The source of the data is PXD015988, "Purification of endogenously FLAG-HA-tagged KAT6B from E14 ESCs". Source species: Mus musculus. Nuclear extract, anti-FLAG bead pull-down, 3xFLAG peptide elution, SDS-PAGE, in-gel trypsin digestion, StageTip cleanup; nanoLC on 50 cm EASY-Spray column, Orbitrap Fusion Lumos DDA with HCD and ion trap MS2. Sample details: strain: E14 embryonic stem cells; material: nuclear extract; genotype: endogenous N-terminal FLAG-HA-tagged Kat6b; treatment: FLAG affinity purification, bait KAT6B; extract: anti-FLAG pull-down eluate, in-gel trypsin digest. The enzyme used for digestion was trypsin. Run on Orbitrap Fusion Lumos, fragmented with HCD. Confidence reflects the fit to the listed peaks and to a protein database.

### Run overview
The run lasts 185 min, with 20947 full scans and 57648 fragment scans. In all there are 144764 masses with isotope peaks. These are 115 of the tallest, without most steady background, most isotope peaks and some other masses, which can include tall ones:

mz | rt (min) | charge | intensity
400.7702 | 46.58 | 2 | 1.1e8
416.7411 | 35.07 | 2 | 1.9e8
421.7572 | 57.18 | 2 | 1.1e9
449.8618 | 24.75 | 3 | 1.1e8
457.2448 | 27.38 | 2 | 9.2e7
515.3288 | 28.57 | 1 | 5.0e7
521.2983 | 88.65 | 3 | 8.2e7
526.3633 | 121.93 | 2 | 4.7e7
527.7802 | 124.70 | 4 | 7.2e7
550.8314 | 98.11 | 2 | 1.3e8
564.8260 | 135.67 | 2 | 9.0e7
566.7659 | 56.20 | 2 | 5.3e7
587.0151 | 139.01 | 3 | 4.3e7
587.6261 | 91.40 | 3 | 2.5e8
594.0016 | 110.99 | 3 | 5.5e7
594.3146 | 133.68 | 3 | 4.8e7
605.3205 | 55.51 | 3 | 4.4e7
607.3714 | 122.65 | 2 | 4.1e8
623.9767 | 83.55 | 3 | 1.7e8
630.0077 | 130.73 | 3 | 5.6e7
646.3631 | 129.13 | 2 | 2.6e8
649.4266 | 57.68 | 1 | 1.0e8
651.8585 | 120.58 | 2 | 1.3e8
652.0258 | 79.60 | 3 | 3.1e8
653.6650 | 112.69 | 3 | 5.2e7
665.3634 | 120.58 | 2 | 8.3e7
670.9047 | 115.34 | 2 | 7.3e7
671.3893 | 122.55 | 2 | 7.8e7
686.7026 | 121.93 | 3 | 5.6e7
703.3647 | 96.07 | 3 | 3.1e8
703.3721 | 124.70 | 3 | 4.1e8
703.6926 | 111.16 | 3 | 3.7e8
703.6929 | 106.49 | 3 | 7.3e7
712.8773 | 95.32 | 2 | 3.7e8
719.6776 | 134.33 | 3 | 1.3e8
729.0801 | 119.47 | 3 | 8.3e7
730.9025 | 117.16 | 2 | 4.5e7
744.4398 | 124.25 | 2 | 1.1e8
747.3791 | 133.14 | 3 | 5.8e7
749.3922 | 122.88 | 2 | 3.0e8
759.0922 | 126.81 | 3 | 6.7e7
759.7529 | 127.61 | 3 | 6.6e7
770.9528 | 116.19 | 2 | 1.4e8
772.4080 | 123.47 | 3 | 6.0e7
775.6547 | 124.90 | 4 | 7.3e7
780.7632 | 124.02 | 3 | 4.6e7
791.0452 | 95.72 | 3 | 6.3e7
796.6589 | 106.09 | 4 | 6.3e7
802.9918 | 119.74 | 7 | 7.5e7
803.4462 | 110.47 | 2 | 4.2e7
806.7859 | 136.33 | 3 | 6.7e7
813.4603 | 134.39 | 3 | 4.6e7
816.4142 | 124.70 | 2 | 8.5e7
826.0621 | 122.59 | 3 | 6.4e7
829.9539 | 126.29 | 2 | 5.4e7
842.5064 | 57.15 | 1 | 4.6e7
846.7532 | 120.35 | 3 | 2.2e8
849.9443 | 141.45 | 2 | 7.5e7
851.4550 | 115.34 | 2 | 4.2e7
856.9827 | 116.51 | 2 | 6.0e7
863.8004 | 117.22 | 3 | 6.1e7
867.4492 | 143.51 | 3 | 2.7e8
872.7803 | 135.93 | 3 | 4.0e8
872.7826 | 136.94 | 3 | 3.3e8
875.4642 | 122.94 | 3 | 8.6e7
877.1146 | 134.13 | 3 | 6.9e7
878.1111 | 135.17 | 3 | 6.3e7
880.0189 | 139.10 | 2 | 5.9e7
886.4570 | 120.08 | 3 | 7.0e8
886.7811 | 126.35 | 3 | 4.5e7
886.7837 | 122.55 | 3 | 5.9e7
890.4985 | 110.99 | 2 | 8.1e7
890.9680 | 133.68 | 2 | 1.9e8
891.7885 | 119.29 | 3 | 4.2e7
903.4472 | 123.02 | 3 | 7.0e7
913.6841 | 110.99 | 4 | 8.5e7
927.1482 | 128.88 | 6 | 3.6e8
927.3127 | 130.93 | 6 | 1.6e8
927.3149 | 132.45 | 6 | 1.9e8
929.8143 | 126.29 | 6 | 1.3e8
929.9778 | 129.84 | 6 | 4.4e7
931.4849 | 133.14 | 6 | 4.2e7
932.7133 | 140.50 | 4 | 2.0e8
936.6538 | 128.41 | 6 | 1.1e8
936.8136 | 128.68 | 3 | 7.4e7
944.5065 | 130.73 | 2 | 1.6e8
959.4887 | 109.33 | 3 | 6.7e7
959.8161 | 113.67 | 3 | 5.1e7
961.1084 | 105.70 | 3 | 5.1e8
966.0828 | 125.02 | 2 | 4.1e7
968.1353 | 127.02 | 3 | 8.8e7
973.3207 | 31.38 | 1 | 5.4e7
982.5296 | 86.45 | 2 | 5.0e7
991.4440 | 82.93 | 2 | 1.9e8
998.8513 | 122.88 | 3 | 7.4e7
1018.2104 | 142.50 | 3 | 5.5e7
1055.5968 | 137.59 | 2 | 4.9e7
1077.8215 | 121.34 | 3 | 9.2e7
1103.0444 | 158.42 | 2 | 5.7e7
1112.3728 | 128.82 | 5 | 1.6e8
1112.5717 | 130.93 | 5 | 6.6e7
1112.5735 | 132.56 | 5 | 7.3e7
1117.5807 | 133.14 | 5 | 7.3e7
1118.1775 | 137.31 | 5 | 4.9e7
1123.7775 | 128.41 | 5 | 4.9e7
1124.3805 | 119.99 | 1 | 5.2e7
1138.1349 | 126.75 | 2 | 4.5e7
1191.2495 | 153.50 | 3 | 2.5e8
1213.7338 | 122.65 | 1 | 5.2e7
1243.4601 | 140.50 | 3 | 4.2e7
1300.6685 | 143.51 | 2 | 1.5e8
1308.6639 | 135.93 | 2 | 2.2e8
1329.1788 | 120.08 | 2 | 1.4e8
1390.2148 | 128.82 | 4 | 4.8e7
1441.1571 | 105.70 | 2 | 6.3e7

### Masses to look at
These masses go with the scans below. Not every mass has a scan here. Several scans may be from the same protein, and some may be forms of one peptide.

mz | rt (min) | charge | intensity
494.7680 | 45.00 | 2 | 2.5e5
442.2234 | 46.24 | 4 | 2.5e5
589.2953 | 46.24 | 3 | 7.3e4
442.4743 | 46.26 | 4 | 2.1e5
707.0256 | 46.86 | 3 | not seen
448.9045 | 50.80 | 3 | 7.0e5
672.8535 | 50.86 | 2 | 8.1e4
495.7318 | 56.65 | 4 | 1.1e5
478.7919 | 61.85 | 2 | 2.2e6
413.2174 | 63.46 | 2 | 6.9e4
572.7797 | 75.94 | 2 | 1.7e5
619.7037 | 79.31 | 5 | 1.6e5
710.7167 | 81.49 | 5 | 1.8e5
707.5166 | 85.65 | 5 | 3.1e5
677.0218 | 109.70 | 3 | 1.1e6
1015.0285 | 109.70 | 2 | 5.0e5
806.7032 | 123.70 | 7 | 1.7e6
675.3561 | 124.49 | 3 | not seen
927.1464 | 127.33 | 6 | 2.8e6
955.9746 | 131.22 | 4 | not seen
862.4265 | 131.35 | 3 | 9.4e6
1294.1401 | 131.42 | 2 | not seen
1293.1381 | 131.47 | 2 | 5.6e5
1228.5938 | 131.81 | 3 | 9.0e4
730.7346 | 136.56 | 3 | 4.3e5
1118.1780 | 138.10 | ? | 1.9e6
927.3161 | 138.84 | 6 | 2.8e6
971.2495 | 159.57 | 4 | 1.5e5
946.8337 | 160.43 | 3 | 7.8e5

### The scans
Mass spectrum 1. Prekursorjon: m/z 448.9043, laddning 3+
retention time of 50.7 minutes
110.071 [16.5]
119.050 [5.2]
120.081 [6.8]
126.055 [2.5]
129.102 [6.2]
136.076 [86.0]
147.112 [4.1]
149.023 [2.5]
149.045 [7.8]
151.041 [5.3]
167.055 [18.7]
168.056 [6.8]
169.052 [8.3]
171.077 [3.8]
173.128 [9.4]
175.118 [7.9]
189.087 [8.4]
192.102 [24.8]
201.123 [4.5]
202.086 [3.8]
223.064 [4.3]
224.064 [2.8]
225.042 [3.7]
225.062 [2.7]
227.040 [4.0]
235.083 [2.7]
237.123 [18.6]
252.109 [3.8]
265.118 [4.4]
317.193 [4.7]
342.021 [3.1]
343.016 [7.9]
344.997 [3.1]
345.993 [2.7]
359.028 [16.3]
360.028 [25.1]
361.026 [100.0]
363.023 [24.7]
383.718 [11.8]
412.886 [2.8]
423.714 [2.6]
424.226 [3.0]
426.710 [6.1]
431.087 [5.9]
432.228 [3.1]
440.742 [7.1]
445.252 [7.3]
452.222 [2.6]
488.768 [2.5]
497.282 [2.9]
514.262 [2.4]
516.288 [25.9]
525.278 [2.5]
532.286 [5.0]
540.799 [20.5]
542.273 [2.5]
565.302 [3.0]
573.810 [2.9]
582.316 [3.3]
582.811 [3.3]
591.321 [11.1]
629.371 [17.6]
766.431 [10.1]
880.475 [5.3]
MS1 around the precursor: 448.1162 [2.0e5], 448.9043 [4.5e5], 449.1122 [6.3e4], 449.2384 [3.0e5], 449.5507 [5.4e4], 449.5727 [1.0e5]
Peak annotations: 175.118 = y1, 317.193 = y3, 445.252 = y4, 516.288 = y5, 629.371 = y6, 766.431 = y7, 383.718 = y7++, 880.475 = y8, 440.742 = y8++, 497.282 = y9++, 540.799 = y10++, 591.321 = y11++, 265.118 = b2, 432.228 = y8-NH3++, 488.768 = y9-NH3++, 532.286 = y10-NH3++, 582.316 = y11-H2O++, 582.811 = y11-NH3++, 237.123 = a2, 171.077 = int(TS-H2O), 173.128 = int(SL-CO), 189.087 = int(TS), 201.123 = int(SL), 252.109 = int(NH), 452.222 = int(SLNH), 110.071 = H immonium, 136.076 = Y immonium
Best candidate: YTSLNHLAQAAR
Confidence: secure
Could also be: n/a
From: MHC class II regulatory factor RFX1 (Rfx1, P48377) (or a close relative)

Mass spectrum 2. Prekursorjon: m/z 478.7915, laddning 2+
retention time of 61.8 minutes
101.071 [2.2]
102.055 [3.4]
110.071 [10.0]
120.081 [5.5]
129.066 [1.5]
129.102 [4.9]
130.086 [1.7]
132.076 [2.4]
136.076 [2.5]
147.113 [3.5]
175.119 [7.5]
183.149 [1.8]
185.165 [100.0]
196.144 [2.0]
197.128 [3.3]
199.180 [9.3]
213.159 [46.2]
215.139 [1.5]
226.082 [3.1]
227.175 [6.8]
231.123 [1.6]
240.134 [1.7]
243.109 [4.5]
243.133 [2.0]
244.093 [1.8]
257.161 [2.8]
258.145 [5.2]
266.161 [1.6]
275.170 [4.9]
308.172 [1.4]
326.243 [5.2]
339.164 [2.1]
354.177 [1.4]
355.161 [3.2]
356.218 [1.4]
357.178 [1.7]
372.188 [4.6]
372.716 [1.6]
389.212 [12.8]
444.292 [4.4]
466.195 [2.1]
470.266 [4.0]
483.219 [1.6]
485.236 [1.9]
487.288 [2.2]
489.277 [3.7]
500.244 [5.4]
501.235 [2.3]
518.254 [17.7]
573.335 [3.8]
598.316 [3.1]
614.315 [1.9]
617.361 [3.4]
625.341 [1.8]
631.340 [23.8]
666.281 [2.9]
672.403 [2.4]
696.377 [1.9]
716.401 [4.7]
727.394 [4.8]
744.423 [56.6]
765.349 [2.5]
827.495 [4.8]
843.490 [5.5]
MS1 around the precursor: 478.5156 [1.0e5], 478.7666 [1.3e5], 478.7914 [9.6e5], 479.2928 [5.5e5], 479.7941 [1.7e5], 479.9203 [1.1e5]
Peak annotations: 147.113 = y1, 275.170 = y2, 389.212 = y3, 518.254 = y4, 631.340 = y5, 744.423 = y6, 372.716 = y6++, 843.490 = y7, 213.159 = b2, 326.243 = b3, 129.102 = y1-H2O, 130.086 = y1-NH3, 257.161 = y2-H2O, 258.145 = y2-NH3, 372.188 = y3-NH3, 500.244 = y4-H2O, 501.235 = y4-NH3, 614.315 = y5-NH3, 727.394 = y6-NH3, 185.165 = a2, 199.180 = int(LL-CO), 215.139 = int(LE-CO), 226.082 = int(EN-H2O), 227.175 = int(LL), 243.109 = int(NQ), 243.133 = int(LE), 244.093 = int(EN), 339.164 = int(LEN-H2O), 356.218 = int(LLE), 357.178 = int(LEN), 485.236 = int(LENQ), 101.071 = Q immonium, 102.055 = E immonium
Best candidate: LVLLENQK
Confidence: secure
Could also be: n/a
From: Peregrin (Brpf1, B2RRD7)

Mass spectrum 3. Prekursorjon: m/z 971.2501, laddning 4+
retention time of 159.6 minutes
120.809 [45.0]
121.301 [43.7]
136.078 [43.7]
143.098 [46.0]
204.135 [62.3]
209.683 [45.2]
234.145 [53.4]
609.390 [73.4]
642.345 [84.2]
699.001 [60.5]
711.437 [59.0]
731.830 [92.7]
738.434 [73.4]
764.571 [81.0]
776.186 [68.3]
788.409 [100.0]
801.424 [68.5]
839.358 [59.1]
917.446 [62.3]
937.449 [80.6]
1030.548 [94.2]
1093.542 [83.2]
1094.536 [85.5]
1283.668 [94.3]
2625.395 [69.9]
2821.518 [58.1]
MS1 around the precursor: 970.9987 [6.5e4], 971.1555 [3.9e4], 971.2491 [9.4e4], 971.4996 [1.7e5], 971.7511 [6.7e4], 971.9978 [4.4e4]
Peak annotations: 204.135 = y2, 788.409 = y7, 917.446 = y8, 1030.548 = y9, 1283.668 = y12, 642.345 = y12++, 609.390 = b6
Best candidate: LLPAITLLEPVEGEAAEELSQC(cam)FSPGVIEVEEVQGK isolated at M+1
Confidence: uncertain
Could also be: n/a
From: DNA-directed RNA polymerases I and III subunit RPAC1 (Polr1c, P52432), if the peptide is right

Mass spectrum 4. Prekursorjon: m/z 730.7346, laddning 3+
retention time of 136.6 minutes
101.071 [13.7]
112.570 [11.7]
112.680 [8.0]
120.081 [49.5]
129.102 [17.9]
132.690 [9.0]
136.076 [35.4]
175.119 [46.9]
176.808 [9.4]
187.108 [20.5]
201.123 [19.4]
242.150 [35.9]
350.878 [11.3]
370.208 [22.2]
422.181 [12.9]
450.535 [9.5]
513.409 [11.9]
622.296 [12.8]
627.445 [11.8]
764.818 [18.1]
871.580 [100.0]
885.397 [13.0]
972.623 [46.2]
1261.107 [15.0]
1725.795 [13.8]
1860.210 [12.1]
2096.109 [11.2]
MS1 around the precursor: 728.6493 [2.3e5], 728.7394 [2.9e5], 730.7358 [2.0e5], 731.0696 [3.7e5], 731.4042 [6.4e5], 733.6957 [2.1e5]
Peak annotations: 175.119 = y1, 871.580 = y7, 972.623 = y8, 242.150 = b2, 370.208 = b3, 101.071 = Q immonium, 120.081 = F immonium
Best candidate: IQQIAM(ox)EM(ox)QLTPFLILLR
Confidence: probable
Could also be: n/a
From: Peregrin (Brpf1, B2RRD7)

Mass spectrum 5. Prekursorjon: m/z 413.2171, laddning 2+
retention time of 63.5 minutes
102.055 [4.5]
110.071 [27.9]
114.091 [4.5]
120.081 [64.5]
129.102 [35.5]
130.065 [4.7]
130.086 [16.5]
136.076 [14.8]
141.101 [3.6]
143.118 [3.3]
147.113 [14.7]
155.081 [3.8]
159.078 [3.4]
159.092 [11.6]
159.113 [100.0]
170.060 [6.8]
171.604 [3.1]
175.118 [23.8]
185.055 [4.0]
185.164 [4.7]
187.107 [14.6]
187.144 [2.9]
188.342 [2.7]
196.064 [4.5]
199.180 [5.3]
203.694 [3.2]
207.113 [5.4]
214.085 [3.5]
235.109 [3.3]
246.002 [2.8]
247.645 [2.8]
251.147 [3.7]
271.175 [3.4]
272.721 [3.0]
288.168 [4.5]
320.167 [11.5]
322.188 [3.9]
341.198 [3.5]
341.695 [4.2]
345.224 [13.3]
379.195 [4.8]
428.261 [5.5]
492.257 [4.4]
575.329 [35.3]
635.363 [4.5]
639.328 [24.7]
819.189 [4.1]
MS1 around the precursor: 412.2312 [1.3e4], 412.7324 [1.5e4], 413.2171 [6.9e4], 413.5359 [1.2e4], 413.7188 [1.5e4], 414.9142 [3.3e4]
Peak annotations: 175.118 = y1, 345.224 = y3, 492.257 = y4, 639.328 = y5, 320.167 = y5++, 187.107 = b2, 271.175 = y2-NH3, 428.261 = y4-CH4SO, 575.329 = y5-CH4SO, 288.168 = y5-CH4SO++, 159.113 = a2, 120.081 = F immonium
Best candidate: SVFM(ox)GLR
Confidence: probable
Could also be: n/a
From: MHC class II regulatory factor RFX1 (Rfx1, P48377) (or a close relative)

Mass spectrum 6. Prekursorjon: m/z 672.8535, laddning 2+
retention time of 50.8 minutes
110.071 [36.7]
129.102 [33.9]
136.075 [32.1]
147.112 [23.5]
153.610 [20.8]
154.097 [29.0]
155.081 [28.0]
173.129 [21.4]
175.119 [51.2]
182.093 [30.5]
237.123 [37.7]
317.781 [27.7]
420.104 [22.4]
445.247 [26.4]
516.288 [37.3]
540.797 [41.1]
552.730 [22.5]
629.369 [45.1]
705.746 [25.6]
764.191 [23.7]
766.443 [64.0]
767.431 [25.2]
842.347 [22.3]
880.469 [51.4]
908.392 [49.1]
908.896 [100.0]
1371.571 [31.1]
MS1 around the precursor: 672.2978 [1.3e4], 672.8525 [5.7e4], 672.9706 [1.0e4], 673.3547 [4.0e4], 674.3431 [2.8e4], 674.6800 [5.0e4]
Same neutral mass as scan 1, at another charge and at about the same time. Shared peaks include scan 1's y1, y4, y5, y6, y8 and y10++.
Peak annotations: 175.119 = y1, 445.247 = y4, 516.288 = y5, 629.369 = y6, 880.469 = y8, 540.797 = y10++, 237.123 = a2, 110.071 = H immonium, 136.075 = Y immonium
Best candidate: YTSLNHLAQAAR
Confidence: secure
Could also be: n/a
From: MHC class II regulatory factor RFX1 (Rfx1, P48377) (or a close relative)

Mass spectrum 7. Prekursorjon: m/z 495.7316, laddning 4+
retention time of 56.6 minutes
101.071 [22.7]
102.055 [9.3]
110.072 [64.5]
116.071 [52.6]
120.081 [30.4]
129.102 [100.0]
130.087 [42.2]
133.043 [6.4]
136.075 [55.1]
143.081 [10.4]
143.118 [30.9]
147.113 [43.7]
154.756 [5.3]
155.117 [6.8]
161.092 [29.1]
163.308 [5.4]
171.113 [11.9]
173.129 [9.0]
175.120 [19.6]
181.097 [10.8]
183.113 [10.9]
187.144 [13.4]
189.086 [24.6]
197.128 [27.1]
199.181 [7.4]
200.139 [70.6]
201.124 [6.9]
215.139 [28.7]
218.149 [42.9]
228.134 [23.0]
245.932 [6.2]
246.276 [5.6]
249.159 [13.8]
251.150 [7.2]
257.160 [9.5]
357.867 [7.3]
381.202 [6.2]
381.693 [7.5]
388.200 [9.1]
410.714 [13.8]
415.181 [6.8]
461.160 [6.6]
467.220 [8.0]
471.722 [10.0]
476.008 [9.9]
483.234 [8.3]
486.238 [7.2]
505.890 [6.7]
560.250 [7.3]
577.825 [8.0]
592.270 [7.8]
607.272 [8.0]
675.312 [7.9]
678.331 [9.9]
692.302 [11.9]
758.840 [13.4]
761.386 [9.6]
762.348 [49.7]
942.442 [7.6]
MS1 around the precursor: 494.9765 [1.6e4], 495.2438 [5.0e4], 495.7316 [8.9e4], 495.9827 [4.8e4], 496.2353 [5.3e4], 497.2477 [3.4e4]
Peak annotations: 147.113 = y1, 692.302 = y5, 415.181 = y6++, 942.442 = y7, 471.722 = y7++, 678.331 = y10++, 505.890 = y11+++, 560.250 = y12+++, 189.086 = b2, 129.102 = y1-H2O, 130.087 = y1-NH3, 257.160 = y2-H2O, 161.092 = a2, 461.160 = int(YC(cam)H), 101.071 = Q immonium, 102.055 = E immonium, 110.072 = H immonium, 133.043 = C(cam) immonium, 136.075 = Y immonium
Best candidate: STLYC(cam)HYLLHC(cam)QEQK
Confidence: secure
Could also be: n/a
From: MHC class II regulatory factor RFX1 (Rfx1, P48377)

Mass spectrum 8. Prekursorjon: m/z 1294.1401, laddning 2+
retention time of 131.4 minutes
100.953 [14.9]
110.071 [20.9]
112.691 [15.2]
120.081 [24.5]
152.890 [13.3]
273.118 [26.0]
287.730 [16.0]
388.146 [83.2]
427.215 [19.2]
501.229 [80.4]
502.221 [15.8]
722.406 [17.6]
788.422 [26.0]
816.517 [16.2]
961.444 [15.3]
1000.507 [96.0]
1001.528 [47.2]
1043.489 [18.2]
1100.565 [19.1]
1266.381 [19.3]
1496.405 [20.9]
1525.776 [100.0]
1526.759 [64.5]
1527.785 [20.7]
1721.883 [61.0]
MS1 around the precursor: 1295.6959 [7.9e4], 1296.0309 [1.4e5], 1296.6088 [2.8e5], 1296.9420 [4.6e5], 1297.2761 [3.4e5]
Peak annotations: 788.422 = y6, 1000.507 = y8, 1525.776 = y13, 1721.883 = y15, 388.146 = b4, 501.229 = b5, 961.444 = b9, 273.118 = int(TGN), 427.215 = int(PLSE), 110.071 = H immonium, 120.081 = F immonium
Best candidate: DTGNIFSEPVPLSEVPDYLDHIK isolated at M+2
Confidence: probable
Could also be: n/a
From: Peregrin (Brpf1, B2RRD7)

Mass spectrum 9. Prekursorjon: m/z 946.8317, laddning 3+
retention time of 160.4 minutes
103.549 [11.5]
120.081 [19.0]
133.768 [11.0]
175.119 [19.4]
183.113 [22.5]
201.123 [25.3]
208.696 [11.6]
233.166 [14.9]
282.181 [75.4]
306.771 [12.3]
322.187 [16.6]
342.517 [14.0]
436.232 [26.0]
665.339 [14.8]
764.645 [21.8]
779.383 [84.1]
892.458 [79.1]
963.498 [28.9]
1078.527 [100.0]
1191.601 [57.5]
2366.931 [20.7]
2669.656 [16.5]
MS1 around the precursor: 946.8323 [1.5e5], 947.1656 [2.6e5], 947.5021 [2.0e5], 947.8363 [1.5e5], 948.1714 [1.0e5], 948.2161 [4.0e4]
Peak annotations: 175.119 = y1, 322.187 = y2, 436.232 = y3, 665.339 = y5, 779.383 = y6, 892.458 = y7, 963.498 = y8, 1078.527 = y9, 1191.601 = y10, 201.123 = b2, 183.113 = b2-H2O, 282.181 = b3-H2O, 120.081 = F immonium
Best candidate: VTVLGYGLLTTDAETLLDALNTQNFR
Confidence: probable
Could also be: n/a
From: DNA annealing helicase and endonuclease ZRANB3 (Zranb3, Q6NZP1)

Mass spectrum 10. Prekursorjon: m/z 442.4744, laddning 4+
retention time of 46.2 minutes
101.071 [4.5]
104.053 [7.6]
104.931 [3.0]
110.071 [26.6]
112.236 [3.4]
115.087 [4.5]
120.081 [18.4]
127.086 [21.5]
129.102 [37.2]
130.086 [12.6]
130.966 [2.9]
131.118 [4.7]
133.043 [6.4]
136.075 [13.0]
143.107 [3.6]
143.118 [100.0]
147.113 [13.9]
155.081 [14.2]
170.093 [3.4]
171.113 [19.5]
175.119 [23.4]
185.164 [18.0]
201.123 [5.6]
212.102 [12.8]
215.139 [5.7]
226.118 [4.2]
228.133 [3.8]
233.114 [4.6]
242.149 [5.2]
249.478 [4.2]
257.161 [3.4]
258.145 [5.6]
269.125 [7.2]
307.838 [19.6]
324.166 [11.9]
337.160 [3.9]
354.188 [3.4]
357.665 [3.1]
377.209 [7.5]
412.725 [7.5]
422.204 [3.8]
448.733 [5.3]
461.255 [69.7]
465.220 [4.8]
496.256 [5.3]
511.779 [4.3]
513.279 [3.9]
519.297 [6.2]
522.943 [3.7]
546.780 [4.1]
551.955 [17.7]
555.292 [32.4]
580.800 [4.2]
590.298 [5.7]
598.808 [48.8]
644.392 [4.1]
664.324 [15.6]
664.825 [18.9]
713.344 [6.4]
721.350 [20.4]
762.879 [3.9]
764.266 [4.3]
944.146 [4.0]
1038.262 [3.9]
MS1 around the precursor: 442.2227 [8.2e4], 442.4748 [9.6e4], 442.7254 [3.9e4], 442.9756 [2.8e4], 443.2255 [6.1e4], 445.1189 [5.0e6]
Peak annotations: 175.119 = y1, 130.086 = y3+++, 377.209 = y6++, 412.725 = y7++, 461.255 = y8++, 307.838 = y8+++, 511.779 = y9++, 555.292 = y10++, 598.808 = y11++, 664.324 = y12++, 721.350 = y13++, 171.113 = b2, 228.133 = b3, 546.780 = y10-NH3++, 590.298 = y11-NH3++, 422.204 = b5-NH3, 143.118 = a2, 127.086 = int(GP-CO), 155.081 = int(GP), 212.102 = int(PN), 269.125 = int(GPN), 104.053 = M immonium, 110.071 = H immonium, 664.825 = y12++ isotope
Best candidate: GLGPNMSSTPAHEVGRR isolated at M+1
Confidence: secure
Could also be: n/a
From: Peregrin (Brpf1, B2RRD7)

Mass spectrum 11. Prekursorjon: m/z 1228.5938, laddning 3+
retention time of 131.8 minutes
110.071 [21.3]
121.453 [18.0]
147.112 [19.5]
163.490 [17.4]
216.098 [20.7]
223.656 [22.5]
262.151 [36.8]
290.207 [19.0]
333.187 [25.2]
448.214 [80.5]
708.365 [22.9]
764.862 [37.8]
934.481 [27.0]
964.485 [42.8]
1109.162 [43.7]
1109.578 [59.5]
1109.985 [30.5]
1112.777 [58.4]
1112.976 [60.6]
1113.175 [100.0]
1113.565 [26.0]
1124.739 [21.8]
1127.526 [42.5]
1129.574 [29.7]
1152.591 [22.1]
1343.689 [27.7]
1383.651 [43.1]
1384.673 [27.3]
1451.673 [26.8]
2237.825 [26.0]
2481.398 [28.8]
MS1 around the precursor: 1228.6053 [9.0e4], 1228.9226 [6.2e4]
Peak annotations: 262.151 = y2, 333.187 = y3, 448.214 = y4, 708.365 = y6, 964.485 = y8, 1127.526 = y9, 1383.651 = y11, 216.098 = y4-NH3++
Best candidate: MEGVANGVAVGQQSTGLSDISAQVQQYQQFLDASR isolated at M+1
Confidence: outside chance
Could also be: MEGVAN(deam)GVAVGQQSTGLSDISAQVQQYQQFLDASR (outside chance)
From: MHC class II regulatory factor RFX1 (Rfx1, P48377), if the peptide is right

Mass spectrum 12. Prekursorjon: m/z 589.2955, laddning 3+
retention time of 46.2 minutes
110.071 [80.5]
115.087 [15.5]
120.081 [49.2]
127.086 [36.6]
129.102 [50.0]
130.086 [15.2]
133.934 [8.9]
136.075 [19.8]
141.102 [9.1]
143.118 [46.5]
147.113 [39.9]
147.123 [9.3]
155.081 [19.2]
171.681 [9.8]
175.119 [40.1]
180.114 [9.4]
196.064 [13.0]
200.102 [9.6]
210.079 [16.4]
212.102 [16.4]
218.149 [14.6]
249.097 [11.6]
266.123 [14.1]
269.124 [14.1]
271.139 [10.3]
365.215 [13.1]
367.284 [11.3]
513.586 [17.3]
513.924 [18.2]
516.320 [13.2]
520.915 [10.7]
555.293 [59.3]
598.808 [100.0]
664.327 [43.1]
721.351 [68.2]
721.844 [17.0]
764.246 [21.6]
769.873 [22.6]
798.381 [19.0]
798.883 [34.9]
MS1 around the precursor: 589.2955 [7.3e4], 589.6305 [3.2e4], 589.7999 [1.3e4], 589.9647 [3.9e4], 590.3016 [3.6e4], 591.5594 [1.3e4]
Peak annotations: 175.119 = y1, 555.293 = y10++, 598.808 = y11++, 664.327 = y12++, 721.351 = y13++, 769.873 = y14++, 513.586 = y14+++, 798.381 = y15++, 143.118 = a2, 127.086 = int(GP-CO), 155.081 = int(GP), 212.102 = int(PN), 269.124 = int(GPN), 110.071 = H immonium, 513.924 = y14+++ isotope, 798.883 = y15++ isotope
Best candidate: GLGPNMSSTPAHEVGRR
Confidence: probable
Could also be: n/a
From: Peregrin (Brpf1, B2RRD7)

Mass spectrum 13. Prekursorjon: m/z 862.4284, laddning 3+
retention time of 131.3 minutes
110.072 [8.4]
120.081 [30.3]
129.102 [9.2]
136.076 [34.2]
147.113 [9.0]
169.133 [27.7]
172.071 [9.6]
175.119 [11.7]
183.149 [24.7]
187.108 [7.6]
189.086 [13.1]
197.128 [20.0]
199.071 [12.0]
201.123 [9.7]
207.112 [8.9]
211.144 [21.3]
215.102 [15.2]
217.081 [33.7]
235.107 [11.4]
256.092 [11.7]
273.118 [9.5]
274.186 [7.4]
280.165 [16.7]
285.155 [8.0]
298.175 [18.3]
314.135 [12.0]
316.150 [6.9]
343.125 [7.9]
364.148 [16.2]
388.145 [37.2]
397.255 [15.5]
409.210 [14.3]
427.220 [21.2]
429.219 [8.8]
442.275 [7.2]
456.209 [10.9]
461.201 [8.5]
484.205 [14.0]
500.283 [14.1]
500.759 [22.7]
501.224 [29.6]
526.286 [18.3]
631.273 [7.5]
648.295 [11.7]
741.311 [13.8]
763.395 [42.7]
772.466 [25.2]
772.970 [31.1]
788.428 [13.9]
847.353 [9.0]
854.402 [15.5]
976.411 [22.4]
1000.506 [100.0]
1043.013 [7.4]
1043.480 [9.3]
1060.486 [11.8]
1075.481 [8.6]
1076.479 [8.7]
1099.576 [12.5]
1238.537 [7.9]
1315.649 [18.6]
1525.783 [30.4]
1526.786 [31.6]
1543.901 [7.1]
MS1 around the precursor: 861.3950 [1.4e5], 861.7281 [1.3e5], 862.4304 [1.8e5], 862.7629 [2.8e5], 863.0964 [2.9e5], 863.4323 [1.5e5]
Peak annotations: 147.113 = y1, 397.255 = y3, 788.428 = y6, 1000.506 = y8, 500.759 = y8++, 1099.576 = y9, 1315.649 = y11, 1525.783 = y13, 763.395 = y13++, 217.081 = b2, 388.145 = b4, 501.224 = b5, 648.295 = b6, 1060.486 = b10, 129.102 = y1-H2O, 199.071 = b2-H2O, 256.092 = b3-H2O, 484.205 = b5-NH3, 631.273 = b6-NH3, 189.086 = a2, 169.133 = int(PV-CO), 172.071 = int(GN), 183.149 = int(PL-CO), 197.128 = int(PV), 201.123 = int(LS), 207.112 = int(FS-CO), 211.144 = int(PL), 235.107 = int(FS), 273.118 = int(TGN), 280.165 = int(PLS-H2O), 285.155 = int(GNI), 298.175 = int(PLS), 314.135 = int(SEP), 316.150 = int(SEV), 364.148 = int(FSE), 427.220 = int(PLSE), 461.201 = int(FSEP), 526.286 = int(PLSEV), 110.072 = H immonium, 120.081 = F immonium, 136.076 = Y immonium, 1526.786 = y13 isotope
Best candidate: DTGNIFSEPVPLSEVPDYLDHIK
Confidence: secure
Could also be: n/a
From: Peregrin (Brpf1, B2RRD7)

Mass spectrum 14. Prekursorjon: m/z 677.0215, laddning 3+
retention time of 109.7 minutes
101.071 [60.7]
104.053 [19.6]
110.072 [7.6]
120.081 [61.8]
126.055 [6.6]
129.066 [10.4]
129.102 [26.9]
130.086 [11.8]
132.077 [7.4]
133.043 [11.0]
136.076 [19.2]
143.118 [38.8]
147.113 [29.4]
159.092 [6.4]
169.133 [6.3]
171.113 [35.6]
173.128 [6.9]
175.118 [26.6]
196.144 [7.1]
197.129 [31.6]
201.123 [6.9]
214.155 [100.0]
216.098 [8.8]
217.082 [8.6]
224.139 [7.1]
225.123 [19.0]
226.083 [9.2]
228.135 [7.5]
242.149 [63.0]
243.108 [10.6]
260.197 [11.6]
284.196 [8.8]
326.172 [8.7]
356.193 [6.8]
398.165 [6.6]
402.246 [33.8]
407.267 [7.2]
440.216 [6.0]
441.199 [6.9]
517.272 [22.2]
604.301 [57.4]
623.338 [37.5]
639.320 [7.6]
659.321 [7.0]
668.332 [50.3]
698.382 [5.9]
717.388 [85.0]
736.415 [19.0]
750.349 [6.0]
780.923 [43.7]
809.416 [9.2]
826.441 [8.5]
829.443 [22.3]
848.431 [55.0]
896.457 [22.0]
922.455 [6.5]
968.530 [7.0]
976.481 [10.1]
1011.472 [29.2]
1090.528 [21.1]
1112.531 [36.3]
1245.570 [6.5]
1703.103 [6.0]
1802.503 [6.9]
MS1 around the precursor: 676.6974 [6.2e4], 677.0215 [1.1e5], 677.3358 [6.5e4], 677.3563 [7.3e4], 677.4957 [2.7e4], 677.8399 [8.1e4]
Peak annotations: 175.118 = y1, 402.246 = y3, 517.272 = y4, 604.301 = y5, 717.388 = y6, 848.431 = y7, 976.481 = y8, 1090.528 = y9, 171.113 = b2, 284.196 = b3, 698.382 = b7, 826.441 = b8, 143.118 = a2, 356.193 = int(LQN), 101.071 = Q immonium, 104.053 = M immonium
Best candidate: AVLQNTAQINQMLSDLNR
Confidence: secure
Could also be: n/a
From: MHC class II regulatory factor RFX1 (Rfx1, P48377)
Probable co-eluting peptide: QLTDC(cam)ISEFLK (2+), giving 147.113 = y1, 242.149 = b2, 260.197 = y2, 407.267 = y3, 623.338 = y5, 896.457 = y7, 1112.531 = y9

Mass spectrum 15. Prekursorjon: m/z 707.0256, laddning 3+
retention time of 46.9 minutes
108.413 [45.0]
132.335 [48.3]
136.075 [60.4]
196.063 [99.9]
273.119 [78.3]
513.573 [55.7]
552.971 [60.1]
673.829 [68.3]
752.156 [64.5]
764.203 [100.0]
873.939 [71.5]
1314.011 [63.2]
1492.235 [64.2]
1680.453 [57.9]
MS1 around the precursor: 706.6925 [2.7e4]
Peak annotations: 673.829 = y12++, 873.939 = y16++, 273.119 = b3
Best candidate: SGQVSLTVHSAQQVHSAPER isolated at M+1
Confidence: uncertain
Could also be: n/a
From: MHC class II regulatory factor RFX1 (Rfx1, P48377), if the peptide is right

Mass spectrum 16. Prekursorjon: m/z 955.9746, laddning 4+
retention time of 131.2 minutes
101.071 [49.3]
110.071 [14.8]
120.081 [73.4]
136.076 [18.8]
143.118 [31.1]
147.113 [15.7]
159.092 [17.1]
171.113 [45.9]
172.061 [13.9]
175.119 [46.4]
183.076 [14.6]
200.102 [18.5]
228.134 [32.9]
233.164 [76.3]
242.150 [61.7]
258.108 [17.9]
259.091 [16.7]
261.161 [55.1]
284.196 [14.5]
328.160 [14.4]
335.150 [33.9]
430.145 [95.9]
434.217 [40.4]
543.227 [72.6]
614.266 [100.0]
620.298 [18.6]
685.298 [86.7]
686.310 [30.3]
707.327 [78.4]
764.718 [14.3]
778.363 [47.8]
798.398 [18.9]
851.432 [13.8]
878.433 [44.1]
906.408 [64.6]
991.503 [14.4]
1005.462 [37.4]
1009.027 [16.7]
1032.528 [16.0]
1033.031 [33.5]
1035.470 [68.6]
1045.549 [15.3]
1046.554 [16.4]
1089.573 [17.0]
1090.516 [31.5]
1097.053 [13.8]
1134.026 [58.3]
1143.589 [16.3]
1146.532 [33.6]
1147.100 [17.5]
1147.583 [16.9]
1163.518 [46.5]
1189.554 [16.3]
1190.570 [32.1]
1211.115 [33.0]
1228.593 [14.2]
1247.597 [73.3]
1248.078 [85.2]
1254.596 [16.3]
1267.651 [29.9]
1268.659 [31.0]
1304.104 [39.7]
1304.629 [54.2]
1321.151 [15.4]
Peak annotations: 175.119 = y1, 335.150 = y2, 434.217 = y3, 620.298 = y4, 707.327 = y5, 778.363 = y6, 1035.470 = y8, 1163.518 = y9, 171.113 = b2, 284.196 = b3, 1046.554 = b19-H2O++, 143.118 = a2, 101.071 = Q immonium, 120.081 = F immonium, 159.092 = W immonium
Best candidate: AVLQNTAQINQMLSDLNRVDFANVQEQASWVC(cam)R isolated at M+2
Confidence: uncertain
Could also be: AVLQNTAQINQMLSDLN(deam)RVDFANVQEQASWVC(cam)R isolated at M+1 (outside chance); AVLQNTAQINQMLSDLNRVDFAN(deam)VQEQASWVC(cam)R isolated at M+1 (outside chance)
From: MHC class II regulatory factor RFX1 (Rfx1, P48377)

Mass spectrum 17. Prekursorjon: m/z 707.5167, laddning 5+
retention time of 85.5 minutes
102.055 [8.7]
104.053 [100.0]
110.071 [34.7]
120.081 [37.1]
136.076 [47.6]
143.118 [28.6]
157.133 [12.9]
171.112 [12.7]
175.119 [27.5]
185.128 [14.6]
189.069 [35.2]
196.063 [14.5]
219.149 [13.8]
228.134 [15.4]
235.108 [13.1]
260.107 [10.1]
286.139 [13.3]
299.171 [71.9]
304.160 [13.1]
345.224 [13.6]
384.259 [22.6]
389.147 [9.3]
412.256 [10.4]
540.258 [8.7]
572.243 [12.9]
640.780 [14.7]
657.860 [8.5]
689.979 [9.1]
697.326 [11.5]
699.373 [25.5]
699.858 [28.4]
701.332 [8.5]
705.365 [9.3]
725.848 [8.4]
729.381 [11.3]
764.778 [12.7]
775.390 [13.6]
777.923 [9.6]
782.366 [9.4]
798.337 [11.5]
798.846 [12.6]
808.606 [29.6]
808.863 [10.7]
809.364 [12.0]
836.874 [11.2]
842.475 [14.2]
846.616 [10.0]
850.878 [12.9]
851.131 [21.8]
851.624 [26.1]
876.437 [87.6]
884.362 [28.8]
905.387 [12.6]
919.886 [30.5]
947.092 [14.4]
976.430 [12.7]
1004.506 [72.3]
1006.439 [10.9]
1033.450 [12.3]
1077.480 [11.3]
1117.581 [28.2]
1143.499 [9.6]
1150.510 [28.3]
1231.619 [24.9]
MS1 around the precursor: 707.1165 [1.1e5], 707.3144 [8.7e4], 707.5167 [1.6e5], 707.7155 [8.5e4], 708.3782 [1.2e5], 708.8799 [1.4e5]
Peak annotations: 175.119 = y1, 304.160 = y2, 905.387 = y7, 1006.439 = y8, 1143.499 = y9, 572.243 = y9++, 640.780 = y10++, 798.337 = y13++, 884.362 = y15++, 919.886 = y16++, 976.430 = y17++, 1150.510 = y20++, 947.092 = y25+++, 1077.480 = y28+++, 189.069 = b2, 1033.450 = b19++, 286.139 = int(GID), 299.171 = int(NLA), 102.055 = E immonium, 104.053 = M immonium, 110.071 = H immonium, 120.081 = F immonium, 798.846 = y13++ isotope
Best candidate: MGIDFETGMHIPHNLAGDEVSHHTEDVEEER isolated at M+2
Confidence: secure
Could also be: n/a
From: Peregrin (Brpf1, B2RRD7)

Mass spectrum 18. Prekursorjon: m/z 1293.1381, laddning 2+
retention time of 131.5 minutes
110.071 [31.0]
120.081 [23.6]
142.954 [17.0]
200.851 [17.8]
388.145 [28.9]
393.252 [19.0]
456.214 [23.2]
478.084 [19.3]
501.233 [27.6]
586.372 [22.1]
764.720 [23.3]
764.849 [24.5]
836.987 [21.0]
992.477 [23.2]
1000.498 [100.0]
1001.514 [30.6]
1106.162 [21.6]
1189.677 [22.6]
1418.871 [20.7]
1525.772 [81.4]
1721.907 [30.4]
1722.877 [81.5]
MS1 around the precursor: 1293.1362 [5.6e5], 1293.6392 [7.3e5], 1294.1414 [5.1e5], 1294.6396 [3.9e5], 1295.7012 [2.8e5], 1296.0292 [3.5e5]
Same neutral mass as scan 13, in a different charge state and at about the same time. The peaks in common include that scan's b4, b5, y8 and y13.
Peak annotations: 1000.498 = y8, 1525.772 = y13, 1721.907 = y15, 388.145 = b4, 501.233 = b5, 110.071 = H immonium, 120.081 = F immonium
Best candidate: DTGNIFSEPVPLSEVPDYLDHIK
Confidence: uncertain
Could also be: n/a
From: Peregrin (Brpf1, B2RRD7), if the peptide is right

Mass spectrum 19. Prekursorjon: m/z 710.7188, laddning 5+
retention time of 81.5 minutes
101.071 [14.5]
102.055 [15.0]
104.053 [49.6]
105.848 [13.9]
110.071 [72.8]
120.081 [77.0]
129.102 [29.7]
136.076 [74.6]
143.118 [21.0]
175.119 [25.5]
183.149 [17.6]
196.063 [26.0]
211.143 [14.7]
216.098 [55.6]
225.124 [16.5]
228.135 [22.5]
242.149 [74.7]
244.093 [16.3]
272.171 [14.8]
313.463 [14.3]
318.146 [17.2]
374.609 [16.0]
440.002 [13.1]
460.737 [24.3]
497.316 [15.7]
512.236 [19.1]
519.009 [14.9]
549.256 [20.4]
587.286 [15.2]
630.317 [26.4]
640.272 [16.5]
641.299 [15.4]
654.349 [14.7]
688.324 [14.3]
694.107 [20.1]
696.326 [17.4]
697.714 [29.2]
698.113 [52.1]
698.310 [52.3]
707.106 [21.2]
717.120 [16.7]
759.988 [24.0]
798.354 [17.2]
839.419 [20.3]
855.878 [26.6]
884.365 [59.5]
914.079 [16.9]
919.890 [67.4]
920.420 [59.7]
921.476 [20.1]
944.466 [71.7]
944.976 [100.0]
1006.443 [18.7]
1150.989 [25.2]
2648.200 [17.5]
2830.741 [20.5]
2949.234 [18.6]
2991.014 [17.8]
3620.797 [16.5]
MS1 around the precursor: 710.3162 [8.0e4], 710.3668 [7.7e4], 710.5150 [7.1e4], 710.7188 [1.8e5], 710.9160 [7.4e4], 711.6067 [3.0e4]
Peak annotations: 175.119 = y1, 1006.443 = y8, 798.354 = y13++, 855.878 = y14++, 884.365 = y15++, 919.890 = y16++, 318.146 = b3, 242.149 = int(LAG), 244.093 = int(AGD), 102.055 = E immonium, 104.053 = M immonium, 110.071 = H immonium, 120.081 = F immonium
Best candidate: M(ox)GIDFETGMHIPHNLAGDEVSHHTEDVEEER isolated at M+2
Confidence: uncertain
Could also be: MGIDFETGM(ox)HIPHNLAGDEVSHHTEDVEEER isolated at M+2 (outside chance)
From: Peregrin (Brpf1, B2RRD7), if the peptide is right

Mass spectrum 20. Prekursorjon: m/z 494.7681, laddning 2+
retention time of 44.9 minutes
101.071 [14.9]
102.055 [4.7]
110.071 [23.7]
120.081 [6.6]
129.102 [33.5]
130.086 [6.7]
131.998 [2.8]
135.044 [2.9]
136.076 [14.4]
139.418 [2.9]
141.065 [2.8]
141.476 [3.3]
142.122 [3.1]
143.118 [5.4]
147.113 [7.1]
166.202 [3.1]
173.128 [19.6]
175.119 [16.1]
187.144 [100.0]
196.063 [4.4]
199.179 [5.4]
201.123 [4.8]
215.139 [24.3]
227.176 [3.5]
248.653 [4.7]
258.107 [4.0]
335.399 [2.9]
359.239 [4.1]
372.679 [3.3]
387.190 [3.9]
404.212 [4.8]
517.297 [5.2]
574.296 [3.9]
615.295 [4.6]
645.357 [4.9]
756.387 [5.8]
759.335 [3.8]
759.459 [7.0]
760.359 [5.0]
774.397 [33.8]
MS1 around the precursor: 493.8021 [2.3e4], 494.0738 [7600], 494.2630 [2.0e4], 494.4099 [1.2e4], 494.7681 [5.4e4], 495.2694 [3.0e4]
Peak annotations: 147.113 = y1, 404.212 = y3, 517.297 = y4, 645.357 = y5, 774.397 = y6, 215.139 = b2, 129.102 = y1-H2O, 130.086 = y1-NH3, 387.190 = y3-NH3, 756.387 = y6-H2O, 187.144 = a2, 258.107 = int(EQ), 101.071 = Q immonium, 102.055 = E immonium
Best candidate: TLEQLQEK
Confidence: secure
Could also be: n/a
From: Peregrin (Brpf1, B2RRD7)

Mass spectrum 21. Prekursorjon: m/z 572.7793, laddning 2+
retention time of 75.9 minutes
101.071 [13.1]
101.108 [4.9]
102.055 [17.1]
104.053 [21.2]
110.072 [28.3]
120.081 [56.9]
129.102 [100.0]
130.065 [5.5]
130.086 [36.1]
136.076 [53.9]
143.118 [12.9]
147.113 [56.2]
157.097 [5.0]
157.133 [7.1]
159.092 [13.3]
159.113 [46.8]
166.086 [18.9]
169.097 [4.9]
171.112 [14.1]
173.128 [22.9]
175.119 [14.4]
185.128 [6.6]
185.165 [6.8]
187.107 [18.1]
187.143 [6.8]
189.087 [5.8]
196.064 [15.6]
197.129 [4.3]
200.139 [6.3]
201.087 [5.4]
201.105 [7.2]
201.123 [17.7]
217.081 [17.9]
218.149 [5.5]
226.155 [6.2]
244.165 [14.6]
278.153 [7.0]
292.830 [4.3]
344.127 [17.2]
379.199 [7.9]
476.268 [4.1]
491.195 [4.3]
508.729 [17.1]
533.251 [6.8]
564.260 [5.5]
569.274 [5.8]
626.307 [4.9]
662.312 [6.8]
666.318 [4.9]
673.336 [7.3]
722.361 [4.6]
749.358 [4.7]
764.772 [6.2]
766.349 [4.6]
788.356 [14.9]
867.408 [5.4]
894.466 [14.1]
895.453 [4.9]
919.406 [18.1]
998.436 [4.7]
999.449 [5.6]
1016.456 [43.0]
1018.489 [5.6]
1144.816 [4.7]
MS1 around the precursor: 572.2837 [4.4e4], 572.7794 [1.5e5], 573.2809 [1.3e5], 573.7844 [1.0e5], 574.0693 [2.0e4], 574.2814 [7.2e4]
Peak annotations: 147.113 = y1, 278.153 = y2, 379.199 = y3, 673.336 = y5, 788.356 = y6, 919.406 = y7, 1016.456 = y8, 508.729 = y8++, 226.155 = b2, 766.349 = b6, 867.408 = b7, 998.436 = b8, 129.102 = y1-H2O, 130.086 = y1-NH3, 999.449 = y8-NH3, 101.108 = a1, 564.260 = p-NH3++, 344.127 = int(PMD), 491.195 = int(PMDF), 104.053 = M immonium, 120.081 = F immonium
Best candidate: KPMDFFTMK
Confidence: secure
Could also be: n/a
From: Peregrin (Brpf1, B2RRD7)

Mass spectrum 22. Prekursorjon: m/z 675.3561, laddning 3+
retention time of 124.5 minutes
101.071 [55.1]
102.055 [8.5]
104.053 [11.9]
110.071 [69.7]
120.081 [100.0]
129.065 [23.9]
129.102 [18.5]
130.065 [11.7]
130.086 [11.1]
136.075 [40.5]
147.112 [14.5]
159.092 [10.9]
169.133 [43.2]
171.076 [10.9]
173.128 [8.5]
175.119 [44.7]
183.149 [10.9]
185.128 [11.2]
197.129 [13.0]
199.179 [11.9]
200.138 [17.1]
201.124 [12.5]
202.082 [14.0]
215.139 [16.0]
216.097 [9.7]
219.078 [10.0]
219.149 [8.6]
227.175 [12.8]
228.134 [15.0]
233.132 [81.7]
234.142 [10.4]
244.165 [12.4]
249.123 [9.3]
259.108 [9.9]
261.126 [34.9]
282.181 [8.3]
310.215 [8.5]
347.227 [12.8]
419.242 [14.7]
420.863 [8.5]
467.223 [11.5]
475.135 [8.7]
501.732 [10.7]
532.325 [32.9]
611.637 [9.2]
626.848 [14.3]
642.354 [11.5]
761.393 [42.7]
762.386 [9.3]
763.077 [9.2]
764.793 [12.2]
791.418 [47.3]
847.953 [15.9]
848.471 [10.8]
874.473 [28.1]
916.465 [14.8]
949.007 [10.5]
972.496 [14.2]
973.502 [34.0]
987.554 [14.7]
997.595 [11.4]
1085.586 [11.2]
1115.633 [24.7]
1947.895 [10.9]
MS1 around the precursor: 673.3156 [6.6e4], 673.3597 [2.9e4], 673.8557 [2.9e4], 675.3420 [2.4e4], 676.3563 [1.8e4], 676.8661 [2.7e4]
Peak annotations: 175.119 = y1, 419.242 = y3, 532.325 = y4, 761.393 = y6, 874.473 = y7, 987.554 = y8, 1115.633 = y9, 626.848 = y10++, 791.418 = y13++, 847.953 = y14++, 129.065 = b2, 216.097 = b3, 916.465 = b17-H2O++, 101.071 = a2, 467.223 = int(SELH), 102.055 = E immonium, 104.053 = M immonium, 110.071 = H immonium
Best candidate: GASNLSELHQLLNDIMIR
Confidence: secure
Could also be: n/a
From: DNA annealing helicase and endonuclease ZRANB3 (Zranb3, Q6NZP1)

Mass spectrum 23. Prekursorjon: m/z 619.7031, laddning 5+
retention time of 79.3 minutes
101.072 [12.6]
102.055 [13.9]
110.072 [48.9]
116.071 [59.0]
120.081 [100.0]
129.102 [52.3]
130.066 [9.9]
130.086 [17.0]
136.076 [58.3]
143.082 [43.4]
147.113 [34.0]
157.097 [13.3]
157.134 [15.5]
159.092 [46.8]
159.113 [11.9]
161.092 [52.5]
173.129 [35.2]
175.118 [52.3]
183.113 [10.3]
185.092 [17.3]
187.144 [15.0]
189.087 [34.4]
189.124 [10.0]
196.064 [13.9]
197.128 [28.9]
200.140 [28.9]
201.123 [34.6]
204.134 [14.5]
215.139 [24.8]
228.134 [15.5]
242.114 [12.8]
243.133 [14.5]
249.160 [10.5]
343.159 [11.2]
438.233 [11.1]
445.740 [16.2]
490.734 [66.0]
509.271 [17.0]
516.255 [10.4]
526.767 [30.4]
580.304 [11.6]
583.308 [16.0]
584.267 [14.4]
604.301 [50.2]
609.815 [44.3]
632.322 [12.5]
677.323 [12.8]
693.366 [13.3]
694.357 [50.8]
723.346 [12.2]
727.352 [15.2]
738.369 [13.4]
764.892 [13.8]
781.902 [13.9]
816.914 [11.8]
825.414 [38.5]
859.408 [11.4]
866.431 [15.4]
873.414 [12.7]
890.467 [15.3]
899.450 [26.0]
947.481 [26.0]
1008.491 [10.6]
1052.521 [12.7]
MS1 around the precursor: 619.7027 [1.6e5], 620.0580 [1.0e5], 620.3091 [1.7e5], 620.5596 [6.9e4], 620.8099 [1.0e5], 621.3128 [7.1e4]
Peak annotations: 147.113 = y1, 204.134 = y2, 438.233 = y4, 509.271 = y5, 580.304 = y6, 694.357 = y7, 890.467 = y9, 445.740 = y9++, 189.087 = b2, 129.102 = y1-H2O, 130.086 = y1-NH3, 677.323 = y7-NH3, 161.092 = a2, 101.072 = Q immonium, 102.055 = E immonium, 110.072 = H immonium, 120.081 = F immonium, 136.076 = Y immonium
Best candidate: STLYC(cam)HYLLHC(cam)QEQKLEPVNAASFGK isolated at M+1
Confidence: probable
Could also be: n/a
From: MHC class II regulatory factor RFX1 (Rfx1, P48377)

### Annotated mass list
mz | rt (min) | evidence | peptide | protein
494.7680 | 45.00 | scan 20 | TLEQLQEK | Brpf1
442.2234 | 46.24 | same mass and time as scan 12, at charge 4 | GLGPNMSSTPAHEVGRR | Brpf1
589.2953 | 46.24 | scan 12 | GLGPNMSSTPAHEVGRR | Brpf1
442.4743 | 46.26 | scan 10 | GLGPNMSSTPAHEVGRR isolated at M+1 | Brpf1
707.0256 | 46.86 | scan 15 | SGQVSLTVHSAQQVHSAPER isolated at M+1 (uncertain) | Rfx1, if the peptide is right
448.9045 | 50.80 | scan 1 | YTSLNHLAQAAR | Rfx1 (or a close relative)
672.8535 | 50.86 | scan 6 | YTSLNHLAQAAR | Rfx1 (or a close relative)
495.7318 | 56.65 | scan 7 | STLYC(cam)HYLLHC(cam)QEQK | Rfx1
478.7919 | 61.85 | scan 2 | LVLLENQK | Brpf1
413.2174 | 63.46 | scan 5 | SVFM(ox)GLR | Rfx1 (or a close relative)
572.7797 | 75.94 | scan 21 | KPMDFFTMK | Brpf1
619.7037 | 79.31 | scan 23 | STLYC(cam)HYLLHC(cam)QEQKLEPVNAASFGK isolated at M+1 | Rfx1
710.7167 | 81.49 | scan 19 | M(ox)GIDFETGMHIPHNLAGDEVSHHTEDVEEER isolated at M+2 (only a guess) | Brpf1, if the peptide is right
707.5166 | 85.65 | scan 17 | MGIDFETGMHIPHNLAGDEVSHHTEDVEEER isolated at M+2 | Brpf1
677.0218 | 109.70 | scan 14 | AVLQNTAQINQMLSDLNR | Rfx1
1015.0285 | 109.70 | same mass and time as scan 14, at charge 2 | AVLQNTAQINQMLSDLNR | Rfx1
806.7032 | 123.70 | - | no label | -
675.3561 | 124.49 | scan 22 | GASNLSELHQLLNDIMIR | Zranb3
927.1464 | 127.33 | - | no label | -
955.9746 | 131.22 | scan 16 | AVLQNTAQINQMLSDLNRVDFANVQEQASWVC(cam)R isolated at M+2 (uncertain) | Rfx1
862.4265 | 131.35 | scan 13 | DTGNIFSEPVPLSEVPDYLDHIK | Brpf1
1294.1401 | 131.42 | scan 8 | DTGNIFSEPVPLSEVPDYLDHIK isolated at M+2 | Brpf1
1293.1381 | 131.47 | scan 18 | DTGNIFSEPVPLSEVPDYLDHIK (uncertain) | Brpf1, if the peptide is right
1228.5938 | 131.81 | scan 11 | MEGVANGVAVGQQSTGLSDISAQVQQYQQFLDASR isolated at M+1 (only a guess) | Rfx1, if the peptide is right
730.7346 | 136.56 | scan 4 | IQQIAM(ox)EM(ox)QLTPFLILLR | Brpf1
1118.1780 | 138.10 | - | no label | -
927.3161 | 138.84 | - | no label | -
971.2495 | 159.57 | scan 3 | LLPAITLLEPVEGEAAEELSQC(cam)FSPGVIEVEEVQGK isolated at M+1 (uncertain) | Polr1c, if the peptide is right
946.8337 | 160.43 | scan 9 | VTVLGYGLLTTDAETLLDALNTQNFR | Zranb3

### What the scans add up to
- Scans 1, 5, 6, 7, 14, 16 and 23: 6 peptides of MHC class II regulatory factor RFX1 (Rfx1, P48377). These scans cover residues 442-467, 471-477 and 735-779 of its 963 residues. 2 of the peptides could also come from a close relative. Scans 11 and 15 may belong here too.
- Scans 2, 4, 8, 10, 12, 13, 17, 20 and 21: 7 peptides of Peregrin (Brpf1, B2RRD7). These scans cover residues 620-637, 639-678, 738-776 and 871-887 of its 1212 residues. Scans 18 and 19 may belong here too.
- Scans 9 and 22: 2 peptides of DNA annealing helicase and endonuclease ZRANB3 (Zranb3, Q6NZP1). These scans cover residues 127-152 and 238-255 of its 1069 residues.